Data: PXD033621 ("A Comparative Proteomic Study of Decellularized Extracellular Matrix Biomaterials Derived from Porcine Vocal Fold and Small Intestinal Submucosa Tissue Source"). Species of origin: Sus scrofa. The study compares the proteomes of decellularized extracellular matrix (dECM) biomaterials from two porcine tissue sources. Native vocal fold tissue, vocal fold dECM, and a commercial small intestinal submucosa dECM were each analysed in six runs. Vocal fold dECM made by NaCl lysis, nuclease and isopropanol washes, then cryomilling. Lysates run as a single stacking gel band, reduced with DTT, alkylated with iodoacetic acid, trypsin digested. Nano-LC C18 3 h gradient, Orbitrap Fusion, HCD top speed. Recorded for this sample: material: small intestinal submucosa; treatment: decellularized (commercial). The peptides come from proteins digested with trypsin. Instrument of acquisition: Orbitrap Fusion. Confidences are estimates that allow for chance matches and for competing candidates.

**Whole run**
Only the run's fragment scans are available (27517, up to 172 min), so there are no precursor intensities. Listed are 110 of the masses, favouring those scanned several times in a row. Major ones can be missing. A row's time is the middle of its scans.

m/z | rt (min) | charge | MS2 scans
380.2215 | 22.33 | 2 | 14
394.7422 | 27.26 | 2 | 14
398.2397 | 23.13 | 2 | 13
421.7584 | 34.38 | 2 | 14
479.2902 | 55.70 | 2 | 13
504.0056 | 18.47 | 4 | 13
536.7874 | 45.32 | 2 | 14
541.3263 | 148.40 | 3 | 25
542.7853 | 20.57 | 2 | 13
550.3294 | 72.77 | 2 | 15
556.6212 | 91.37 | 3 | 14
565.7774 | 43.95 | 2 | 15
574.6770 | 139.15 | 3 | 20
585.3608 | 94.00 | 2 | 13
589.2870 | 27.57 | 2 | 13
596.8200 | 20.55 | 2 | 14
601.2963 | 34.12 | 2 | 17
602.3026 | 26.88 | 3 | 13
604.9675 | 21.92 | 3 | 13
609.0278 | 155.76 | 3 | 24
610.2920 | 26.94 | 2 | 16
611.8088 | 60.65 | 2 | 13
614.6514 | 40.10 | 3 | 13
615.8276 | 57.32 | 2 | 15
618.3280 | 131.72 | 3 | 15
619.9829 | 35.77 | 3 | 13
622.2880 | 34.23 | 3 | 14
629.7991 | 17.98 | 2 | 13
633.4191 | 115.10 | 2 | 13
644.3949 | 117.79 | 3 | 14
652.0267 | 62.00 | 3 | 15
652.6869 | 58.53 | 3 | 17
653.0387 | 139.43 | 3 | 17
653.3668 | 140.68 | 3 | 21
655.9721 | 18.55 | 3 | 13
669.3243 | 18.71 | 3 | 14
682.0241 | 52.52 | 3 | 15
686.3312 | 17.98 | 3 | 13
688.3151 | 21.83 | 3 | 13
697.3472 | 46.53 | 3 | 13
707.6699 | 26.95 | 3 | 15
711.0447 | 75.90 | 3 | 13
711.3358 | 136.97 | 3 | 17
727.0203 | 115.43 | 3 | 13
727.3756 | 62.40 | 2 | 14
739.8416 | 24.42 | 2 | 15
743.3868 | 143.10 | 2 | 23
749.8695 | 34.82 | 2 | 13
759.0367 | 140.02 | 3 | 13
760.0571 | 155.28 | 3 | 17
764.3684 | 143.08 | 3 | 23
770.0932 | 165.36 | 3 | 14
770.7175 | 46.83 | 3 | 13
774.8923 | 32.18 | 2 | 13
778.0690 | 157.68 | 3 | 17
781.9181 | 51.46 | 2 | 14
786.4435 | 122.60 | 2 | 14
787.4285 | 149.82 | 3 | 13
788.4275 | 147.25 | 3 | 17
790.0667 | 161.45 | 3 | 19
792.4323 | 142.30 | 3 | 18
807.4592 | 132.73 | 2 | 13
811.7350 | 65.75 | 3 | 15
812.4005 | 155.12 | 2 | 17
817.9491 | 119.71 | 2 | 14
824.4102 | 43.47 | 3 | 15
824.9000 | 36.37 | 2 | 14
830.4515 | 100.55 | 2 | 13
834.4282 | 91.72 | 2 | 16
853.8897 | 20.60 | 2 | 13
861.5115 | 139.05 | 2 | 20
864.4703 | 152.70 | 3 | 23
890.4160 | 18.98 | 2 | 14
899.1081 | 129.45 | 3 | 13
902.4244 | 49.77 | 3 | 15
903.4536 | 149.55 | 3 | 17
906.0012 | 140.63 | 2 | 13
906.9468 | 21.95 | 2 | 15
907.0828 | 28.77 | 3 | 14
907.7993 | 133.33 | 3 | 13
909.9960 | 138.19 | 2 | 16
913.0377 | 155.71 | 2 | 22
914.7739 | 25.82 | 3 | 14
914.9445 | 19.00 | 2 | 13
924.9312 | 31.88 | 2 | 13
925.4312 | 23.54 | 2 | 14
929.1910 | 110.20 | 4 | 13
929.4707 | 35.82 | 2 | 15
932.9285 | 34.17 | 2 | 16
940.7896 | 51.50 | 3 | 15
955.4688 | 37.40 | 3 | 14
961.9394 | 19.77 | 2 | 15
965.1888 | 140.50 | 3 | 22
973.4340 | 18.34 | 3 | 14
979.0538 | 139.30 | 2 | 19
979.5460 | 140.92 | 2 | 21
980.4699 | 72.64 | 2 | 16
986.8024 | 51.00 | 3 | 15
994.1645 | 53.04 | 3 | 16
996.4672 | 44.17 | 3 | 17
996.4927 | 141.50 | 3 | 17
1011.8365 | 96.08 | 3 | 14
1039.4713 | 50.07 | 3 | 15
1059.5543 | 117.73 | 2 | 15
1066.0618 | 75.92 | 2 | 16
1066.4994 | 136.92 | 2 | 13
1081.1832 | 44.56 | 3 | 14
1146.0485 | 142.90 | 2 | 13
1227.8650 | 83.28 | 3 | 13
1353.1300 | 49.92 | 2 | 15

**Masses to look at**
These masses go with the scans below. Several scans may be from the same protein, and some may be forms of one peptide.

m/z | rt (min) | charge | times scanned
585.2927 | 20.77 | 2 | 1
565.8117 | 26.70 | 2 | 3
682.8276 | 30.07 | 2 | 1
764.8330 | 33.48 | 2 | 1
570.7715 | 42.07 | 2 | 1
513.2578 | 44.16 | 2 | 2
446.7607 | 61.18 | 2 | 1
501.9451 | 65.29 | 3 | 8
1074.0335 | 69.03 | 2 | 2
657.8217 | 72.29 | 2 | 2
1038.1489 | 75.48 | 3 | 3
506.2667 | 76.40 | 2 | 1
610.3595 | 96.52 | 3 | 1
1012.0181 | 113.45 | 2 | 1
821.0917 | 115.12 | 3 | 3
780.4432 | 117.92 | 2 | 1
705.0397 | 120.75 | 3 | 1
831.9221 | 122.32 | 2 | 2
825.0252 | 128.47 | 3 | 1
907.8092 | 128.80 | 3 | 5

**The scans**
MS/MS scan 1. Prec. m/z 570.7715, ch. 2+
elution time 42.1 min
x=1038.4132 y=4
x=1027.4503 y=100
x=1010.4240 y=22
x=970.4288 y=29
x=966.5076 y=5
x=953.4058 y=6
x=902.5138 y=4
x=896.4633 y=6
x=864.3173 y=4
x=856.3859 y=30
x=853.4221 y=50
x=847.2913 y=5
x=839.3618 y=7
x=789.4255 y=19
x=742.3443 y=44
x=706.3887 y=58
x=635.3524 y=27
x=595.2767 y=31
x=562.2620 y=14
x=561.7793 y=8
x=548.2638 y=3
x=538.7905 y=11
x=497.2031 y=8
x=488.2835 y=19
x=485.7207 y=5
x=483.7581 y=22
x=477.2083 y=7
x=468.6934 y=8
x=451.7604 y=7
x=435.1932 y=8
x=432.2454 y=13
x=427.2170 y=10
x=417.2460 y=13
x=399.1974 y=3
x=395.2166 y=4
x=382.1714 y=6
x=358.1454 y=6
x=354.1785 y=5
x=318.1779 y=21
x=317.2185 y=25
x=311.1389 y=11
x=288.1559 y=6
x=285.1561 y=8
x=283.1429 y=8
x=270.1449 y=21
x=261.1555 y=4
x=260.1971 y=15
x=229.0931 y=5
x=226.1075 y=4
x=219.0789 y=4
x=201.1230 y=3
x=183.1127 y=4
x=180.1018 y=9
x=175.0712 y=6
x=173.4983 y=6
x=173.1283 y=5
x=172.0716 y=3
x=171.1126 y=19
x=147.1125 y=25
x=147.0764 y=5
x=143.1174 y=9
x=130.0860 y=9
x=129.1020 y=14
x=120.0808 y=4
Sequence: IGNNFM[Dioxidation]DGLK
Confidence: 90%
Alternatives: none
What each peak is:
mz,ion
120.08,imm(F)
129.10,y1-18
130.09,y1-17
143.12,a2
147.11,y1
171.11,b2
172.07,internal-GN
229.09,internal-NN
260.20,y2
285.16,b3
317.22,y3
382.17,b4-17
399.20,b4
432.25,y4
477.21,y8-17(2+)
485.72,y8(2+)
562.26,parent-17(2+)
595.28,y5
742.34,y6
839.36,y7-17
856.39,y7
864.32,b8-17
953.41,y8-17
970.43,y8
1010.42,y9-17
1027.45,y9

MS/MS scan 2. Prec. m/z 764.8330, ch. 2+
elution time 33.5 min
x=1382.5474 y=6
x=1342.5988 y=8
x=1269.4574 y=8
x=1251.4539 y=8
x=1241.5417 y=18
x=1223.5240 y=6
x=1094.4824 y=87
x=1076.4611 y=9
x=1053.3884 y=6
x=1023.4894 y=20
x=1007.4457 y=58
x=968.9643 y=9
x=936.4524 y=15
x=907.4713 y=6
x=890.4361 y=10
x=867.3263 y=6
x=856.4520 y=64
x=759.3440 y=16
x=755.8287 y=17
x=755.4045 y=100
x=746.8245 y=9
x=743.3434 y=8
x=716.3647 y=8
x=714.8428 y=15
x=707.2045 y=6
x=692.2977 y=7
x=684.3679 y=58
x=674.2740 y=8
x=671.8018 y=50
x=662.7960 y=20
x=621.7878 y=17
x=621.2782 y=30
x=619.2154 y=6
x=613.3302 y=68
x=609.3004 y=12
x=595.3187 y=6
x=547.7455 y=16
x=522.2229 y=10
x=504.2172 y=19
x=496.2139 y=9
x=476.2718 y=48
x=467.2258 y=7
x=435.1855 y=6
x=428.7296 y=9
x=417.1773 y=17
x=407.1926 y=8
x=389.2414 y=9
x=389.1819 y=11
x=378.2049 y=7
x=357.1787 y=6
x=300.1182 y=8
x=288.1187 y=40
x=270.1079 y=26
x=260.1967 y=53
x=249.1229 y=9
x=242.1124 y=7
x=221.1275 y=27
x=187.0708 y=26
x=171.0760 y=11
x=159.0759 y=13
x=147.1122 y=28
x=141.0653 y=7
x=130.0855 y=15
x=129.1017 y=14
Sequence: GETFSC[Trioxidation]TAAHSELK
Confidence: 90%
Alternatives: none
What each peak is:
mz,ion
129.10,y1-18
130.09,y1-17
147.11,y1
159.08,a2
187.07,b2
221.13,internal-TF-28
249.12,internal-TF
260.20,y2
270.11,b3-18
288.12,b3
378.20,y7(2+)
389.24,y3
407.19,a4
417.18,b4-18
428.73,y8(2+)
435.19,b4
467.23,internal-HSEL
476.27,y4
522.22,b5
547.75,y10(2+)
595.32,y5-18
613.33,y5
621.28,y11(2+)
662.80,y12-18(2+)
671.80,y12(2+)
684.37,y6
755.40,y7
755.83,parent-18(2+)
856.45,y8
1007.45,y9
1053.39,b10
1076.46,y10-18
1094.48,y10
1223.52,y11-18
1241.54,y11
1251.45,b12-18
1269.46,b12
1342.60,y12
1382.55,b13

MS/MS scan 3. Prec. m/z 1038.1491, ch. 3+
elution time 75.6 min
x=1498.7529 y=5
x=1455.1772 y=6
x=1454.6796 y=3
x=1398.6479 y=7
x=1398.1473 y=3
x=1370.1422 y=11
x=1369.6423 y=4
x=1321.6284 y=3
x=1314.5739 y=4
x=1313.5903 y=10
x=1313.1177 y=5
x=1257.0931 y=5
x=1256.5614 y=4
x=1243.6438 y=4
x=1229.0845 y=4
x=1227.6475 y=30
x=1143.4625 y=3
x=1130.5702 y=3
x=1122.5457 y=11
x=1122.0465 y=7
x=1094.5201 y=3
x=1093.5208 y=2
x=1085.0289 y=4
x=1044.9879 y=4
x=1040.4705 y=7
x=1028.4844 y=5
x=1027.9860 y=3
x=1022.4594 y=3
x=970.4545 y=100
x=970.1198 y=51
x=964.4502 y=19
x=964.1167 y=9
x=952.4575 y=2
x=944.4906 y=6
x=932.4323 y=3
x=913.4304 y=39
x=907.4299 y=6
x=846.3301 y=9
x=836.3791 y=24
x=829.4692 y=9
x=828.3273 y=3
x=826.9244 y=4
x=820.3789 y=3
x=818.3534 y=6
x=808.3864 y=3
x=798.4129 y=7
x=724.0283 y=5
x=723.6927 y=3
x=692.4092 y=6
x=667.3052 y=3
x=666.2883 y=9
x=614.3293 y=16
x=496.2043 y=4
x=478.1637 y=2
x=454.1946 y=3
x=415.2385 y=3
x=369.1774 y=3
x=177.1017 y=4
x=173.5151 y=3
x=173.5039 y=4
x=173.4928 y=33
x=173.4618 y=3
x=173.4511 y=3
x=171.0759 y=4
Sequence: GFP[Oxidation]GP[Oxidation]P[Oxidation]GPDGLP[Oxidation]GSM[Oxidation]GP[Oxidation]P[Oxidation]GTPSVDHGFLVTR
Confidence: 30%
Alternatives: none
What each peak is:
mz,ion
177.10,a2
369.18,internal-P[Oxidation]GTP
415.24,y7(2+)
454.19,internal-P[Oxidation]GP[Oxidation]P[Oxidation]G
496.20,internal-P[Oxidation]P[Oxidation]GPD
614.33,y11(2+)
692.41,y6
829.47,y7
932.43,y28(3+)
944.49,y8
970.12,y29(3+)
970.45,y29(3+) isotope
1022.46,b11-18
1027.99,y20-18(2+)
1028.48,y20-17(2+)
1040.47,b11
1085.03,y21-17(2+)
1122.05,y22(2+)
1122.55,y22(2+) isotope
1227.65,y11
1313.12,y26(2+)
1369.64,y27(2+)
1370.14,y27(2+) isotope
1398.15,y28(2+)
1398.65,y28(2+) isotope
1454.68,y29(2+)
1455.18,y29(2+) isotope
1498.75,y14

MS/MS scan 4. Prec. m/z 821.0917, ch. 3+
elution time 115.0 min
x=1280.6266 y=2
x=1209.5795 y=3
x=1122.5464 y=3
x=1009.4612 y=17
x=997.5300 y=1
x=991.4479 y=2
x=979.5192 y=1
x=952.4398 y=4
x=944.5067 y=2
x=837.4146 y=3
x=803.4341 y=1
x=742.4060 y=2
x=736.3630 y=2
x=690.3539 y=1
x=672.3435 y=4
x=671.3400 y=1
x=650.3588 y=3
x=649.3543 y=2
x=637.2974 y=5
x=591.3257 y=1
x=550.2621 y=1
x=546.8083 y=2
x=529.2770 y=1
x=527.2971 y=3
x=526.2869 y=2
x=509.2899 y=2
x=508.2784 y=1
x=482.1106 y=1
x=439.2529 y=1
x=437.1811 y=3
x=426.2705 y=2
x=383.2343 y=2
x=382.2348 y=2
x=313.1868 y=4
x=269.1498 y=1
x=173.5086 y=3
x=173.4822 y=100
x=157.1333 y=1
Sequence: AIQLTQSPASLAASLGDTVSITC[Carboxymethyl]R
Confidence: 99%
Alternatives: none
What each peak is:
mz,ion
157.13,a2
313.19,b3
426.27,b4
437.18,y3
550.26,y4
637.30,y5
736.36,y6
742.41,b7
837.41,y7
952.44,y8
979.52,b10-18
991.45,y9-18
997.53,b10
1009.46,y9
1122.55,y10
1209.58,y11

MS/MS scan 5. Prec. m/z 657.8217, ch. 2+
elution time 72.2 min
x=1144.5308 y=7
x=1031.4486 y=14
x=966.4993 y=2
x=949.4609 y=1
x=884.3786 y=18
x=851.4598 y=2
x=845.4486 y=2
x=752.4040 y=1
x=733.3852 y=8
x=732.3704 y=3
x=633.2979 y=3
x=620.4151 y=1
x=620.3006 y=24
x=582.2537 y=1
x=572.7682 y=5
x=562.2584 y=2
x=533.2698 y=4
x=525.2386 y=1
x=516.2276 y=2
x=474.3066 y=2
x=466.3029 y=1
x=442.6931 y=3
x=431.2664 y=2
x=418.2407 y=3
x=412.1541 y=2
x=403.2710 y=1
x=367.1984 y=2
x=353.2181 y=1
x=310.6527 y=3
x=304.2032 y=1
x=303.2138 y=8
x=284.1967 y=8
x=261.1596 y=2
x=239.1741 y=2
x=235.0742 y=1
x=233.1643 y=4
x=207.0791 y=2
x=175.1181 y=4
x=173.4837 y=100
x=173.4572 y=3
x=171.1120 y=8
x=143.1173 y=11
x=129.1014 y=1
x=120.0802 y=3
Sequence: AVLFC[Trioxidation]LSDDKR
Confidence: 90%
Alternatives: none
What each peak is:
mz,ion
120.08,imm(F)
143.12,a2
171.11,b2
175.12,y1
233.16,internal-LF-28
261.16,internal-LF
284.20,b3
303.21,y2
310.65,y5(2+)
367.20,y6(2+)
403.27,a4
412.15,internal-LFC[Trioxidation]
418.24,y3
431.27,b4
442.69,y7(2+)
516.23,y8(2+)
525.24,internal-LFC[Trioxidation]L
533.27,y4
562.26,b10-17(2+)
572.77,y9(2+)
582.25,b5
620.30,y5
733.39,y6
884.38,y7
1031.45,y8
1144.53,y9

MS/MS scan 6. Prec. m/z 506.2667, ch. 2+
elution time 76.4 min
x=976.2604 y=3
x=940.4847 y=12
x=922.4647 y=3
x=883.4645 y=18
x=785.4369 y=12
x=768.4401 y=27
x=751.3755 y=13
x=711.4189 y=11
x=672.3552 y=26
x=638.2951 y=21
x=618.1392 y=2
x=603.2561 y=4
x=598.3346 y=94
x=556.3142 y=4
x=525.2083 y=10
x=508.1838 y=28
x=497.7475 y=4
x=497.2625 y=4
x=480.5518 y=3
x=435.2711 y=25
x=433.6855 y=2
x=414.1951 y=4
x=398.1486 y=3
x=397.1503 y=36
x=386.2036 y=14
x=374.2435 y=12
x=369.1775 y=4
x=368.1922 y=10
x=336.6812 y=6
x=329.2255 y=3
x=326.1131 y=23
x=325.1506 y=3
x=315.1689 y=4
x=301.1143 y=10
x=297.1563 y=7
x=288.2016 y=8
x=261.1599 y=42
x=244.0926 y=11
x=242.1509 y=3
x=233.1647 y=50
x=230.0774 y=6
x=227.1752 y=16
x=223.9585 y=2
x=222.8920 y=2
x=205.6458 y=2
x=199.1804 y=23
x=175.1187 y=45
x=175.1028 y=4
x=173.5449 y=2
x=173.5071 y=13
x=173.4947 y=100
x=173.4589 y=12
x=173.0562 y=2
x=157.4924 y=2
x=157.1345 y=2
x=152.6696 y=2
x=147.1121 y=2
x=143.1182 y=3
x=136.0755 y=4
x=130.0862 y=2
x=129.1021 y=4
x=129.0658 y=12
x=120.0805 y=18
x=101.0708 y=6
Sequence: AGDGLYFLR
Confidence: 99%
Alternatives: none
What each peak is:
mz,ion
101.07,a2
120.08,imm(F)
129.07,b2
136.08,imm(Y)
175.12,y1
230.08,internal-GDG
244.09,b3
288.20,y2
301.11,b4
386.20,a5
414.20,b5
435.27,y3
497.26,parent-18(2+)
497.75,parent-17(2+)
598.33,y4
711.42,y5
768.44,y6
883.46,y7
940.48,y8

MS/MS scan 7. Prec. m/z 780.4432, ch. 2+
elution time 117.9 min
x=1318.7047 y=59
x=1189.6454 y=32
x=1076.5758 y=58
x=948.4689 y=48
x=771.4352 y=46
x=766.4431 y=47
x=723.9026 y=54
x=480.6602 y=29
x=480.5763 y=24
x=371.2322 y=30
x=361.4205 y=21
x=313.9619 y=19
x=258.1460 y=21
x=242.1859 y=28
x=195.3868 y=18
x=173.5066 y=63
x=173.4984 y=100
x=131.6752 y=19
Sequence: LKEIAFPRTDELK
Confidence: 90%
Alternatives: none
What each peak is:
mz,ion
242.19,b2
258.15,internal-KE
371.23,b3
723.90,y12(2+)
771.44,parent-18(2+)
1076.58,y9
1189.65,y10
1318.70,y11

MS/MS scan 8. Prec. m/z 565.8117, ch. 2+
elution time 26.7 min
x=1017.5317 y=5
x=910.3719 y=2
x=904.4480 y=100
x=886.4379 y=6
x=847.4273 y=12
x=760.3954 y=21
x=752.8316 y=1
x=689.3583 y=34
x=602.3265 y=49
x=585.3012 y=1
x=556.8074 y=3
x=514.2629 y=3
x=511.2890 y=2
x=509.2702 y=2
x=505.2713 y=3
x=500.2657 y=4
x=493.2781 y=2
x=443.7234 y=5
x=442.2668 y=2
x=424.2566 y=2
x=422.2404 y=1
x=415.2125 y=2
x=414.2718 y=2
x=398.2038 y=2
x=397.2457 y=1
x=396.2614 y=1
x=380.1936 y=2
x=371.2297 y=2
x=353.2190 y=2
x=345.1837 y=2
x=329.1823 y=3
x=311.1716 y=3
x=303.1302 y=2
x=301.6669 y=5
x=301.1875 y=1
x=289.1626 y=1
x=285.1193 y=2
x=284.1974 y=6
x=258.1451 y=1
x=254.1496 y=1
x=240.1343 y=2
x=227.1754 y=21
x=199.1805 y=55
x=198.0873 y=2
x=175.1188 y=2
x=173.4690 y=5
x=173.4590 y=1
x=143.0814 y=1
Sequence: LLGSASPGSSVR
Confidence: 99%
Alternatives: none
What each peak is:
mz,ion
175.12,y1
199.18,a2
227.18,b2
240.13,internal-LGS-18
258.15,internal-LGS
284.20,b3
301.67,y6(2+)
303.13,internal-GSAS
329.18,internal-LGSA
345.18,y7(2+)
353.22,b4-18
371.23,b4
414.27,a5
415.21,y9-18(2+)
424.26,b5-18
442.27,b5
443.72,y10-18(2+)
500.27,y11-18(2+)
505.27,y5
509.27,y11(2+)
511.29,b6-18
556.81,parent-18(2+)
585.30,y6-17
602.33,y6
689.36,y7
760.40,y8
847.43,y9
886.44,y10-18
904.45,y10
1017.53,y11

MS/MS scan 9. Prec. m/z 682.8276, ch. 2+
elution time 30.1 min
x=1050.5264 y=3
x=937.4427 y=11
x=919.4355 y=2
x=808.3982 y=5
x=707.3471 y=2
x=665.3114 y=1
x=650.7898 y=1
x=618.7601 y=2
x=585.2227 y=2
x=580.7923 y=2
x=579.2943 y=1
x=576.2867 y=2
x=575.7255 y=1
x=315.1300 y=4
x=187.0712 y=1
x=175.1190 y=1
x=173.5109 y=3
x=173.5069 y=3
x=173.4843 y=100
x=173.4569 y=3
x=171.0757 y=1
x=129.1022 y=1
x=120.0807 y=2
Sequence: ADQIETQQLM[Dioxidation]R
Confidence: 85%
Alternatives: none
What each peak is:
mz,ion
175.12,y1
187.07,b2
315.13,b3
579.29,y4
580.79,y9-18(2+)
707.35,y5
808.40,y6
919.44,y7-18
937.44,y7
1050.53,y8

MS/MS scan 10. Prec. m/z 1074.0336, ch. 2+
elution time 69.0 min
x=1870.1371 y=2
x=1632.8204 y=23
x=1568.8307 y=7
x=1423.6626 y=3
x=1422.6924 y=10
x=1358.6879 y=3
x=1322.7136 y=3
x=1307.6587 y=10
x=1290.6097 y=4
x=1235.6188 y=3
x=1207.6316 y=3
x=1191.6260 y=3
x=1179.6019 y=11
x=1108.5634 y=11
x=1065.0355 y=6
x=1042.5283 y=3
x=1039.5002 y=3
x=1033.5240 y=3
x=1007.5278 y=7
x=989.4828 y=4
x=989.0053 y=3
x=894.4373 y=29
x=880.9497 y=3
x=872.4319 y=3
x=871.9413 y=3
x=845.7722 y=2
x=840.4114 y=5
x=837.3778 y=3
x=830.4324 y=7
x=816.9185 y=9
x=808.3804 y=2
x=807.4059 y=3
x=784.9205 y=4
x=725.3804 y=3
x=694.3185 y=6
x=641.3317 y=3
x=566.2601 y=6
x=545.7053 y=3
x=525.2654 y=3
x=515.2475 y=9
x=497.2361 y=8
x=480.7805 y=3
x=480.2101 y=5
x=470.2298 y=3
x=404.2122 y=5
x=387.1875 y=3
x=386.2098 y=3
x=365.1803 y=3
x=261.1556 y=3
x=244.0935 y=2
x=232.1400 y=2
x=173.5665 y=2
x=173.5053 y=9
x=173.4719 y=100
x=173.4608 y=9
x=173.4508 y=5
Sequence: LGTDQPLDQATISLQM[Oxidation]GTNK
Confidence: 99%
Alternatives: none
What each peak is:
mz,ion
244.09,internal-DQ
261.16,y2
387.19,b4
497.24,b5-18
515.25,b5
525.27,internal-PLDQA
566.26,y5
694.32,y6
725.38,b7
784.92,y15-64(2+)
807.41,y7
816.92,y15(2+)
830.43,y8-64
840.41,b8
871.94,y16-18(2+)
872.43,y16-17(2+)
880.95,y16(2+)
894.44,y8
1007.53,y9
1039.50,b10
1065.04,parent-18(2+)
1108.56,y10
1179.60,y11
1235.62,b12-18
1307.66,y12
1358.69,y13-64
1422.69,y13
1568.83,y15-64
1632.82,y15

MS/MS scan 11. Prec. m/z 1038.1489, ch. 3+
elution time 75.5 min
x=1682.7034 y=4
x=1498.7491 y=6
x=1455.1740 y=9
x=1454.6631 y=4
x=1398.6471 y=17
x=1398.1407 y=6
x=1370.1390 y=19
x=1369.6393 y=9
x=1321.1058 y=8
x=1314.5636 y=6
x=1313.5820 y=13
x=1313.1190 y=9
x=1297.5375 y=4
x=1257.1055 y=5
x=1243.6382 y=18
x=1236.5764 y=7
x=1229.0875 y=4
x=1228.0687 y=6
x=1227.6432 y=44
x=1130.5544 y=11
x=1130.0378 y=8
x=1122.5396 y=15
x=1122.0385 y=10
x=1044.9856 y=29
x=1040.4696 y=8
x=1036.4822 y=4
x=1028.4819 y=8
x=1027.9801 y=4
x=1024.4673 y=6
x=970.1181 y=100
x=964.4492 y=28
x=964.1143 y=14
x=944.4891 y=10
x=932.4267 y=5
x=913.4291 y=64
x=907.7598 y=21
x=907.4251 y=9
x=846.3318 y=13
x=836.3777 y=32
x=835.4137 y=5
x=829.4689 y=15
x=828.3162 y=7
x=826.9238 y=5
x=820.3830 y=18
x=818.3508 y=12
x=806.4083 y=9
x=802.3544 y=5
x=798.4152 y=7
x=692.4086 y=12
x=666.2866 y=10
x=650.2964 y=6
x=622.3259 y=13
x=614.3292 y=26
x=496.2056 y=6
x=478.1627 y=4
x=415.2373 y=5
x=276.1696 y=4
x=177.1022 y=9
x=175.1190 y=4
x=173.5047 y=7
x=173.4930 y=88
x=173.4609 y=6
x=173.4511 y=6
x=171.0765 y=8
Sequence: GFP[Oxidation]GP[Oxidation]P[Oxidation]GPDGLP[Oxidation]GSM[Oxidation]GP[Oxidation]P[Oxidation]GTPSVDHGFLVTR
Confidence: 25%
Alternatives: GFP[Oxidation]GPP[Oxidation]GP[Oxidation]DGLP[Oxidation]GSM[Oxidation]GP[Oxidation]P[Oxidation]GTPSVDHGFLVTR, 5%
What each peak is for the first candidate:
mz,ion
175.12,y1
177.10,a2
276.17,y2
415.24,y7(2+)
496.21,internal-P[Oxidation]P[Oxidation]GPD
614.33,y11(2+)
692.41,y6
806.41,y15(2+)
829.47,y7
944.49,y8
970.12,y29(3+)
1027.98,y20-18(2+)
1028.48,y20-17(2+)
1040.47,b11
1122.04,y22(2+)
1122.54,y22(2+) isotope
1227.64,y11
1228.07,y24(2+)
1313.12,y26(2+)
1369.64,y27(2+)
1370.14,y27(2+) isotope
1398.14,y28(2+)
1398.65,y28(2+) isotope
1454.66,y29(2+)
1455.17,y29(2+) isotope
1498.75,y14

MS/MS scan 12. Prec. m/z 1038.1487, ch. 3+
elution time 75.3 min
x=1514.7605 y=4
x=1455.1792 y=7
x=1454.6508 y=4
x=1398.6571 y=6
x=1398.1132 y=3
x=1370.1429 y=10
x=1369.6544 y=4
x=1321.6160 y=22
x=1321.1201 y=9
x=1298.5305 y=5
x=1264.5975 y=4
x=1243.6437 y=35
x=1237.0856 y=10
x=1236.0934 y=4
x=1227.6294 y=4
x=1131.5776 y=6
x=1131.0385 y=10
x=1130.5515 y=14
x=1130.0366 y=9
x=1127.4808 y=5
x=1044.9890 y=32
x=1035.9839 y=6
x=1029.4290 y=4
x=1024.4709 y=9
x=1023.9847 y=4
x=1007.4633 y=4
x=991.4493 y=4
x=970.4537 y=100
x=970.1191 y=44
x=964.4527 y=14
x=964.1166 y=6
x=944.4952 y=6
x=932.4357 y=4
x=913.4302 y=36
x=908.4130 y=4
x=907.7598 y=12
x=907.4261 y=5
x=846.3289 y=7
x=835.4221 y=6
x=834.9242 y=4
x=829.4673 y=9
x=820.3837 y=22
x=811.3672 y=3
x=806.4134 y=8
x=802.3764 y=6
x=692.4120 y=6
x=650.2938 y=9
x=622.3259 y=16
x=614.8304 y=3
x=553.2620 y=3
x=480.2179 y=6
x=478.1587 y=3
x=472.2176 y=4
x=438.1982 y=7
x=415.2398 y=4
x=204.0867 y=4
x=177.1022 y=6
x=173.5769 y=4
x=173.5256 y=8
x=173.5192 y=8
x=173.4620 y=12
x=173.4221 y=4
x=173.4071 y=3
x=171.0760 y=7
Sequence: GFP[Oxidation]GPP[Oxidation]GPDGLP[Oxidation]GSM[Oxidation]GP[Oxidation]P[Oxidation]GTP[Oxidation]SVDHGFLVTR
Confidence: 35%
Alternatives: none
What each peak is:
mz,ion
177.10,a2
415.24,y7(2+)
438.20,internal-P[Oxidation]GPP[Oxidation]G
472.22,b5
553.26,internal-P[Oxidation]GPDGL
622.33,y11(2+)
692.41,y6
829.47,y7
907.43,y17-18(2+)
932.44,y28(3+)
944.50,y8
970.12,y29(3+)
970.45,y29(3+) isotope
1024.47,b11
1035.98,y20-18(2+)
1044.99,y20(2+)
1130.04,y22(2+)
1236.09,y24(2+)
1243.64,y11
1264.60,y25(2+)
1321.12,y26(2+)
1321.62,y26(2+) isotope
1369.65,y27(2+)
1454.65,y29(2+)
1514.76,y14

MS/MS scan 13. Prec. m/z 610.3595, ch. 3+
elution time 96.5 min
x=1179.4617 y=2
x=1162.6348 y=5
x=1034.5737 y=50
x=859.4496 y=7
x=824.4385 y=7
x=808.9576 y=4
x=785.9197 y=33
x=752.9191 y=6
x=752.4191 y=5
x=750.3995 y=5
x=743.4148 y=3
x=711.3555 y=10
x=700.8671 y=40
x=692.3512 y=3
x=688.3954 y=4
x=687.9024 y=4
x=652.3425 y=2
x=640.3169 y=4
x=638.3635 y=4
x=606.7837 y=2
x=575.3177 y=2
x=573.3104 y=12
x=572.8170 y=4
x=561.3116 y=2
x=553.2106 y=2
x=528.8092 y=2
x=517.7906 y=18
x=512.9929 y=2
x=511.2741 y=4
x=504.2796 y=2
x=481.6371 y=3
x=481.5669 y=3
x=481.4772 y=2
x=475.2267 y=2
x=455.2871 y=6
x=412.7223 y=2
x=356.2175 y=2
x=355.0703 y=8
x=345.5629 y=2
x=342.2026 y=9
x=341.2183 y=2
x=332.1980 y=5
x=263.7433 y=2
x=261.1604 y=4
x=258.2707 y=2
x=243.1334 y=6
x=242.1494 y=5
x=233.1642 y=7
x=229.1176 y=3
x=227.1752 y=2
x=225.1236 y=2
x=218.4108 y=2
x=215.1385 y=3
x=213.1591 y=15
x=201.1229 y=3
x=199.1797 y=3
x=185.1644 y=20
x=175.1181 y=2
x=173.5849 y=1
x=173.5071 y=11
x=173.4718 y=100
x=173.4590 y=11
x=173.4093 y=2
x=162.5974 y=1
Sequence: VLIEVLQPLIAEHQAR
Confidence: 99%
Alternatives: none
What each peak is:
mz,ion
175.12,y1
185.16,a2
213.16,b2
341.22,internal-VLQ
342.20,internal-IEV
356.22,internal-LIE
412.72,y7(2+)
455.29,b4
511.27,y4
517.79,y9(2+)
572.82,y10-18(2+)
573.31,y10-17(2+)
638.36,y11(2+)
640.32,y5
687.90,y12(2+)
711.36,y6
743.41,y13-18(2+)
752.42,y13(2+)
752.92,y13(2+) isotope
808.96,y14(2+)
824.44,y7
1034.57,y9
1162.63,y10

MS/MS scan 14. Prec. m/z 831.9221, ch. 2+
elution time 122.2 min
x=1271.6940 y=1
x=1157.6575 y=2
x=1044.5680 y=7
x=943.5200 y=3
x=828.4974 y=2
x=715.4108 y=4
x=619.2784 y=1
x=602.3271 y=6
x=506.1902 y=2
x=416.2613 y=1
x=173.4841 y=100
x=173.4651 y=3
Sequence: IDM[Dioxidation]NLTDLLGELQR
Confidence: 85%
Alternatives: none
What each peak is:
mz,ion
416.26,y3
506.19,b4
602.33,y5
619.28,b5
715.41,y6
828.50,y7
943.52,y8
1044.57,y9
1157.66,y10
1271.69,y11

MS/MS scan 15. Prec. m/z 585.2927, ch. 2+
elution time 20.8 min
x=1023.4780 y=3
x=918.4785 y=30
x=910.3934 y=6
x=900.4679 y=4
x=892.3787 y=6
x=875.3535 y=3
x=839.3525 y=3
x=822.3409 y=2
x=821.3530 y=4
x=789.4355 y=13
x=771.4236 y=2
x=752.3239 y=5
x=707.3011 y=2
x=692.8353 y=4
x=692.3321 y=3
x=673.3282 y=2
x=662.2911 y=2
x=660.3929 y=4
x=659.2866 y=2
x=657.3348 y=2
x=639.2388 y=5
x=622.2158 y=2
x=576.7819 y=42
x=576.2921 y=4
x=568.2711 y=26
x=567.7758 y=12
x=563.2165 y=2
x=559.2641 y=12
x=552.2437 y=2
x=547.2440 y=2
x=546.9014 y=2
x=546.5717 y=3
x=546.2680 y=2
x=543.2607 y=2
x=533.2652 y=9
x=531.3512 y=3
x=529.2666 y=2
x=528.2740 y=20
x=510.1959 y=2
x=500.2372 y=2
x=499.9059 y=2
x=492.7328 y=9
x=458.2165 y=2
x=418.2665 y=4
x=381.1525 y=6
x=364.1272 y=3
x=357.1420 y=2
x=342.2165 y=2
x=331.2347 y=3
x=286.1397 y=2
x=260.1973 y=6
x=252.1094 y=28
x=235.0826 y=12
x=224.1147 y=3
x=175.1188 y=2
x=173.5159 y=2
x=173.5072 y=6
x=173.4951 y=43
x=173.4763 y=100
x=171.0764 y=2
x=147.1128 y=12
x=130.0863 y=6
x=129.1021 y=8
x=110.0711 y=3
Sequence: NHEEEISALK
Confidence: 99%
Alternatives: none
What each peak is:
mz,ion
110.07,imm(H)
129.10,y1-18
130.09,y1-17
147.11,y1
224.11,a2
235.08,b2-17
252.11,b2
260.20,y2
331.23,y3
364.13,b3-17
381.15,b3
418.27,y4
510.20,b4
528.27,y9(2+)
531.35,y5
576.29,parent-18(2+)
576.78,parent-17(2+)
622.22,b5-17
639.24,b5
660.39,y6
752.32,b6
771.42,y7-18
789.44,y7
839.35,b7
892.38,b8-18
900.47,y8-18
910.39,b8
918.48,y8
1023.48,b9

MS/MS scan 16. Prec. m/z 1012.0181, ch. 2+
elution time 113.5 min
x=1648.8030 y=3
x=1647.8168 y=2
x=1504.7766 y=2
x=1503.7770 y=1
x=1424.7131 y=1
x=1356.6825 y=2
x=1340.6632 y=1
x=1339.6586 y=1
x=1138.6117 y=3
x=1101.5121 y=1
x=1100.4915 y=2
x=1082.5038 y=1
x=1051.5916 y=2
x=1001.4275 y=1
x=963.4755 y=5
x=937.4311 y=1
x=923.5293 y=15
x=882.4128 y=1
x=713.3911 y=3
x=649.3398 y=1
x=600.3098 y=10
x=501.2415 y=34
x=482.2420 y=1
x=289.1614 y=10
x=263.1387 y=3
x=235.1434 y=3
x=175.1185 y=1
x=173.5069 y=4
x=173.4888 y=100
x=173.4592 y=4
Sequence: VYIGSFW[Dioxidation]SQPLLVPDNR
Confidence: 90%
Alternatives: none
What each peak is:
mz,ion
175.12,y1
235.14,a2
263.14,b2
289.16,y2
501.24,y4
600.31,y5
649.34,b6-18
713.39,y6
923.53,y8
1051.59,y9
1082.50,b9-18
1100.49,b9
1138.61,y10
1339.66,y11-17
1340.66,y11-17 isotope
1356.68,y11
1503.78,y12
1504.78,b13-18
1647.82,y14

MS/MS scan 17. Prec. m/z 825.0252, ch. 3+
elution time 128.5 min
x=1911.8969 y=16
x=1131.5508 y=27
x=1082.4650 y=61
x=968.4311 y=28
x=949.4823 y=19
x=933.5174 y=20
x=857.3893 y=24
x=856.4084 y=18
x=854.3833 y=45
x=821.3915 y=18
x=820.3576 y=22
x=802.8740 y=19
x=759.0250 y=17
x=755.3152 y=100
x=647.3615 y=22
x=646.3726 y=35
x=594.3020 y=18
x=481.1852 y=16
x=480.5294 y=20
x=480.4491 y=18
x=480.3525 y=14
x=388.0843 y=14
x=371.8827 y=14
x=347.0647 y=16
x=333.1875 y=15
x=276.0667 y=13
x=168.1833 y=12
Sequence: FSTM[Oxidation]P[Oxidation]FLFC[Carboxymethyl]NINNVC[Carboxymethyl]NFASR
Confidence: 35%
Alternatives: none
What each peak is:
mz,ion
276.07,internal-C[Carboxymethyl]N
333.19,y3
594.30,y5
755.32,y6
854.38,y7
968.43,y8
1082.47,y9

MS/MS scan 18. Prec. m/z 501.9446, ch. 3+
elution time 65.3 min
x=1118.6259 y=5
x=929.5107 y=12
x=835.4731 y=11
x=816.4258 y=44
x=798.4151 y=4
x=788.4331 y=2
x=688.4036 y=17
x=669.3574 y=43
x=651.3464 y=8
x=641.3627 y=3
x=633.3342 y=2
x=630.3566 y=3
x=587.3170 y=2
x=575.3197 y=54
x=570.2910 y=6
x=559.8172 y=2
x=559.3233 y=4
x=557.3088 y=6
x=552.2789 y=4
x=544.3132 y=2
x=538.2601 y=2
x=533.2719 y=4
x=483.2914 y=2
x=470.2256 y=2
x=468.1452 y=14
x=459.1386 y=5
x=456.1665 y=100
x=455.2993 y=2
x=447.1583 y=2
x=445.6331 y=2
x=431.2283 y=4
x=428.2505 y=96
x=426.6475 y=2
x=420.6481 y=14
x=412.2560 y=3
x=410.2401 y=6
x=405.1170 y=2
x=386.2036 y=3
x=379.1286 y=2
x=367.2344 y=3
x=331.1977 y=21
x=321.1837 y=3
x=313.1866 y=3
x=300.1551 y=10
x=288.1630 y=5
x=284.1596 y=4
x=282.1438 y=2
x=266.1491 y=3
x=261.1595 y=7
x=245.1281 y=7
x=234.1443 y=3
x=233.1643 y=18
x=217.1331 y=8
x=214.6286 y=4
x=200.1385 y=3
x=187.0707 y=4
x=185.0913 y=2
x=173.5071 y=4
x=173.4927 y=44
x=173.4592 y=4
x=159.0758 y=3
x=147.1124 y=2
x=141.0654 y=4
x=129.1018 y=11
Sequence: ADAKPSVFIFPPSK
Confidence: 99%
Alternatives: none
What each peak is:
mz,ion
129.10,y1-18
147.11,y1
159.08,a2
185.09,b4-17(2+)
187.07,b2
200.14,internal-AK
214.63,y4(2+)
217.13,internal-FP-28
233.16,internal-FI-28
234.14,y2
245.13,internal-FP
261.16,internal-FI
266.15,internal-PSV-18
282.14,internal-PPS
284.16,internal-PSV
288.16,y5(2+)
313.19,y3-18
331.20,y3
386.20,b4
410.24,y4-18
412.26,internal-KPSV
428.25,y4
431.23,internal-PSVF
544.31,internal-PSVFI
552.28,b6-18
557.31,y5-18
559.82,y10(2+)
570.29,b6
575.32,y5
587.32,b11(2+)
641.36,a7
651.35,b7-18
669.36,b7
688.40,y6
788.43,a8
798.42,b8-18
816.43,b8
835.47,y7
929.51,b9
1118.63,y10

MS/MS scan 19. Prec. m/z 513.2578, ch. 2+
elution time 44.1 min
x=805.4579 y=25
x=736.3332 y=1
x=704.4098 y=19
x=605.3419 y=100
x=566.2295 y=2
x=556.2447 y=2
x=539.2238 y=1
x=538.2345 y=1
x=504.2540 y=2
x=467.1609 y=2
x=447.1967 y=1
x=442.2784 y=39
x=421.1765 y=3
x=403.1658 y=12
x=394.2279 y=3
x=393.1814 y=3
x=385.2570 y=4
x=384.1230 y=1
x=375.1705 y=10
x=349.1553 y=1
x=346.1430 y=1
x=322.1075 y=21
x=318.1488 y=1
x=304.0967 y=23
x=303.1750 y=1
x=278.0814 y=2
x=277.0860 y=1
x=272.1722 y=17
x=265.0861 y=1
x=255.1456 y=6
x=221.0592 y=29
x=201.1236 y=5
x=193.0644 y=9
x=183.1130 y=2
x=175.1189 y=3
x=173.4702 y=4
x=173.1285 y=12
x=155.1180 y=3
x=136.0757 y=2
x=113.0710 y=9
Sequence: GM[Dioxidation]TVYGLPR
Confidence: 85%
Alternatives: none
What each peak is:
mz,ion
136.08,imm(Y)
173.13,internal-TV-28
175.12,y1
183.11,internal-TV-18
193.06,a2
201.12,internal-TV
221.06,b2
255.15,y2-17
265.09,internal-M[Dioxidation]T
272.17,y2
303.18,y5(2+)
304.10,b3-18
322.11,b3
385.26,y3
393.18,a4
394.23,y7-18(2+)
403.17,b4-18
421.18,b4
442.28,y4
504.25,parent-18(2+)
566.23,b5-18
605.34,y5
704.41,y6
736.33,b7-18
805.46,y7

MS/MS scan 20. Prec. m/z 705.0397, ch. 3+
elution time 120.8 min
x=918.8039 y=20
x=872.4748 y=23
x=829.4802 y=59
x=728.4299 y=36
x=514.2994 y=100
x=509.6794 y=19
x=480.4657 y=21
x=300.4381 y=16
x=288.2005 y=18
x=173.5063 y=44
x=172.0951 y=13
Sequence: LEGSAPSDVLDSLTTIPELR
Confidence: 60%
Alternatives: none
What each peak is:
mz,ion
288.20,y2
514.30,y4
728.43,y6
829.48,y7

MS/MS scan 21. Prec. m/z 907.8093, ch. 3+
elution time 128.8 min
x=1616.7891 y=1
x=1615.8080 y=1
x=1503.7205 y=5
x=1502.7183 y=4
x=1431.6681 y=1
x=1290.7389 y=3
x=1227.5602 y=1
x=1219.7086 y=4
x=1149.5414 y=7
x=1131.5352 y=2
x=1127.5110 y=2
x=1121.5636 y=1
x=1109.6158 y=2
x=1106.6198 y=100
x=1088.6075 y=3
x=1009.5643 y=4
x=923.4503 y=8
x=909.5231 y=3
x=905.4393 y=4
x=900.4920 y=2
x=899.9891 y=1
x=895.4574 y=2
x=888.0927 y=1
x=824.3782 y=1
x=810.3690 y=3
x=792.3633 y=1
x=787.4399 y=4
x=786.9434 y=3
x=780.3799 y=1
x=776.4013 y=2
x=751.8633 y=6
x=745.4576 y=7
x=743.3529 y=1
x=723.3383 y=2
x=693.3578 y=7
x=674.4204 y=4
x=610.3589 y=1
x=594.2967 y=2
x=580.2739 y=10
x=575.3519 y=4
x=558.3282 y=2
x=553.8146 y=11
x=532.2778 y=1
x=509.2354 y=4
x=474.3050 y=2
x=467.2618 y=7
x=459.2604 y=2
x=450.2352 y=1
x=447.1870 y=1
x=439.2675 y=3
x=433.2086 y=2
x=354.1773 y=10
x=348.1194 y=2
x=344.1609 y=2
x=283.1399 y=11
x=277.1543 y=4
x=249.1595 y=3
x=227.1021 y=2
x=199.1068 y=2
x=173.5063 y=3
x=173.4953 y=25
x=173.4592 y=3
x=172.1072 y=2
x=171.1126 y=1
Sequence: YLVW[Dioxidation]ESLPEPGQAIPTYAVTSVLR
Confidence: 85%
Alternatives: none
What each peak is:
mz,ion
171.11,internal-AV
199.11,internal-PT
227.10,internal-PE
249.16,a2
277.15,b2
283.14,internal-PGQ
348.12,internal-W[Dioxidation]E
354.18,internal-PGQA
433.21,internal-PTYA
447.19,internal-VW[Dioxidation]E
467.26,internal-PGQAI
474.31,y4
509.24,internal-PEPGQ
532.28,internal-PTYAV
553.81,y10(2+)
558.33,y5-17
575.35,y5
580.27,internal-PEPGQA
594.30,b4
610.36,y11(2+)
674.42,y6
723.34,b5
745.46,y7
786.94,y15(2+)
787.44,y15(2+) isotope
792.36,b6-18
810.37,b6
895.46,a7
899.99,y17(2+)
900.49,y17(2+) isotope
905.44,b7-18
923.45,b7
1009.56,y9
1088.61,y10-18
1106.62,y10
1131.54,b9-18
1149.54,b9
1219.71,y11
1290.74,y12
1431.67,b12
1502.72,b13
1503.72,b13 isotope
1615.81,b14

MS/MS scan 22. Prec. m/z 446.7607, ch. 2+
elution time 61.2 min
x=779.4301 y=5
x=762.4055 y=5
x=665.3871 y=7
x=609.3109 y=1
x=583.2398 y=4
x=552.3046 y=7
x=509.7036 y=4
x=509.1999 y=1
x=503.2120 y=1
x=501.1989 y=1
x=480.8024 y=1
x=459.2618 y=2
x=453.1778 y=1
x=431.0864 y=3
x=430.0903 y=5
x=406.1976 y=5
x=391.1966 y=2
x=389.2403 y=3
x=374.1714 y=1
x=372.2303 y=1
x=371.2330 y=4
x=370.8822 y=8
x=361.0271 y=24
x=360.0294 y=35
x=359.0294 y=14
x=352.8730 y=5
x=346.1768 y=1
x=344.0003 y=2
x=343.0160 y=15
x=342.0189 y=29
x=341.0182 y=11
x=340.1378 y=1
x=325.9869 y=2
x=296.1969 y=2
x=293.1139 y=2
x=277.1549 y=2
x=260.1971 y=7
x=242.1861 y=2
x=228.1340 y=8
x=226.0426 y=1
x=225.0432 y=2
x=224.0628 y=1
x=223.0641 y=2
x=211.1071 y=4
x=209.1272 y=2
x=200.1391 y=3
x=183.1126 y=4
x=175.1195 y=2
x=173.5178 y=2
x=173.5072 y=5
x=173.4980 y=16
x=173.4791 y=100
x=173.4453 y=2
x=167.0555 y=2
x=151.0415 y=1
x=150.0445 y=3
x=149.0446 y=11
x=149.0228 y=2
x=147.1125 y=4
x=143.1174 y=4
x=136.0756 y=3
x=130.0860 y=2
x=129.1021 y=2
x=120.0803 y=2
Sequence: LNLYELK
Confidence: 90%
Alternatives: none
What each peak is:
mz,ion
129.10,y1-18
130.09,y1-17
136.08,imm(Y)
147.11,y1
200.14,a2
211.11,b2-17
228.13,b2
242.19,y2-18
260.20,y2
371.23,y3-18
389.24,y3
552.30,y4
665.39,y5
762.41,y6-17
779.43,y6

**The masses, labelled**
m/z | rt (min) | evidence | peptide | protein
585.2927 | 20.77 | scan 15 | NHEEEISALK | Keratin, type I cytoskeletal 19 (A0A480NN13) (or a close relative)
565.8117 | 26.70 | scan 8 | LLGSASPGSSVR | IF rod domain-containing protein (A0A4X1WCL4)
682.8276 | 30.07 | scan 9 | ADQIETQQLM[Dioxidation]R | EHD1
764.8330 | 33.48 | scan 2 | GETFSC[Trioxidation]TAAHSELK | IgM (A0A480QMR6)
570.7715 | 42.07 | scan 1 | IGNNFM[Dioxidation]DGLK | CNN1
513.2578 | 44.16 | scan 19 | GM[Dioxidation]TVYGLPR | CNN1
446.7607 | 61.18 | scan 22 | LNLYELK | PSMB3
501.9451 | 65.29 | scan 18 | ADAKPSVFIFPPSK | Ig-like domain-containing protein (A0A4X1W4H6)
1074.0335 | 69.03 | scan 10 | LGTDQPLDQATISLQM[Oxidation]GTNK | CNN1
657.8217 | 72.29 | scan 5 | AVLFC[Trioxidation]LSDDKR | CFL2
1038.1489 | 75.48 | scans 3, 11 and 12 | GFP[Oxidation]GPP[Oxidation]GPDGLP[Oxidation]GSM[Oxidation]GP[Oxidation]P[Oxidation]GTP[Oxidation]SVDHGFLVTR (only a guess) | COL4A1, if the peptide is right
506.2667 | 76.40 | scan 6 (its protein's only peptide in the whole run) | AGDGLYFLR | Omentin (B2ZFL4) (rests on one peptide)
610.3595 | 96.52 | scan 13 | VLIEVLQPLIAEHQAR | WARS1
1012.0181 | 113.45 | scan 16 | VYIGSFW[Dioxidation]SQPLLVPDNR | EHD2
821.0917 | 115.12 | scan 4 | AIQLTQSPASLAASLGDTVSITC[Carboxymethyl]R | Ig-like domain-containing protein (A0A287AA42)
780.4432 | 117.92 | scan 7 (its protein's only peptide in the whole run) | LKEIAFPRTDELK | STAMBPL1 (rests on one peptide)
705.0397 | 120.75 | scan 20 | LEGSAPSDVLDSLTTIPELR (uncertain) | FERMT3, if the peptide is right
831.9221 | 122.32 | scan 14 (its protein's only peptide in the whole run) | IDM[Dioxidation]NLTDLLGELQR | SEC23A (rests on one peptide)
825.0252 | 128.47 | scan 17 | FSTM[Oxidation]P[Oxidation]FLFC[Carboxymethyl]NINNVC[Carboxymethyl]NFASR (only a guess) | COL4A1, if the peptide is right
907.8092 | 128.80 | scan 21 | YLVW[Dioxidation]ESLPEPGQAIPTYAVTSVLR | IgM (A0A480QMR6)

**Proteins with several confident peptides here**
- Scans 1, 10 and 19: 3 peptides of Calponin-1 (CNN1, Q08092). These scans cover residues 46-55, 193-212 and 257-265 of its 297 residues.
- Scans 2 and 21: 2 peptides of IgM (A0A480QMR6). These scans cover residues 226-239 and 304-327 of its 381 residues.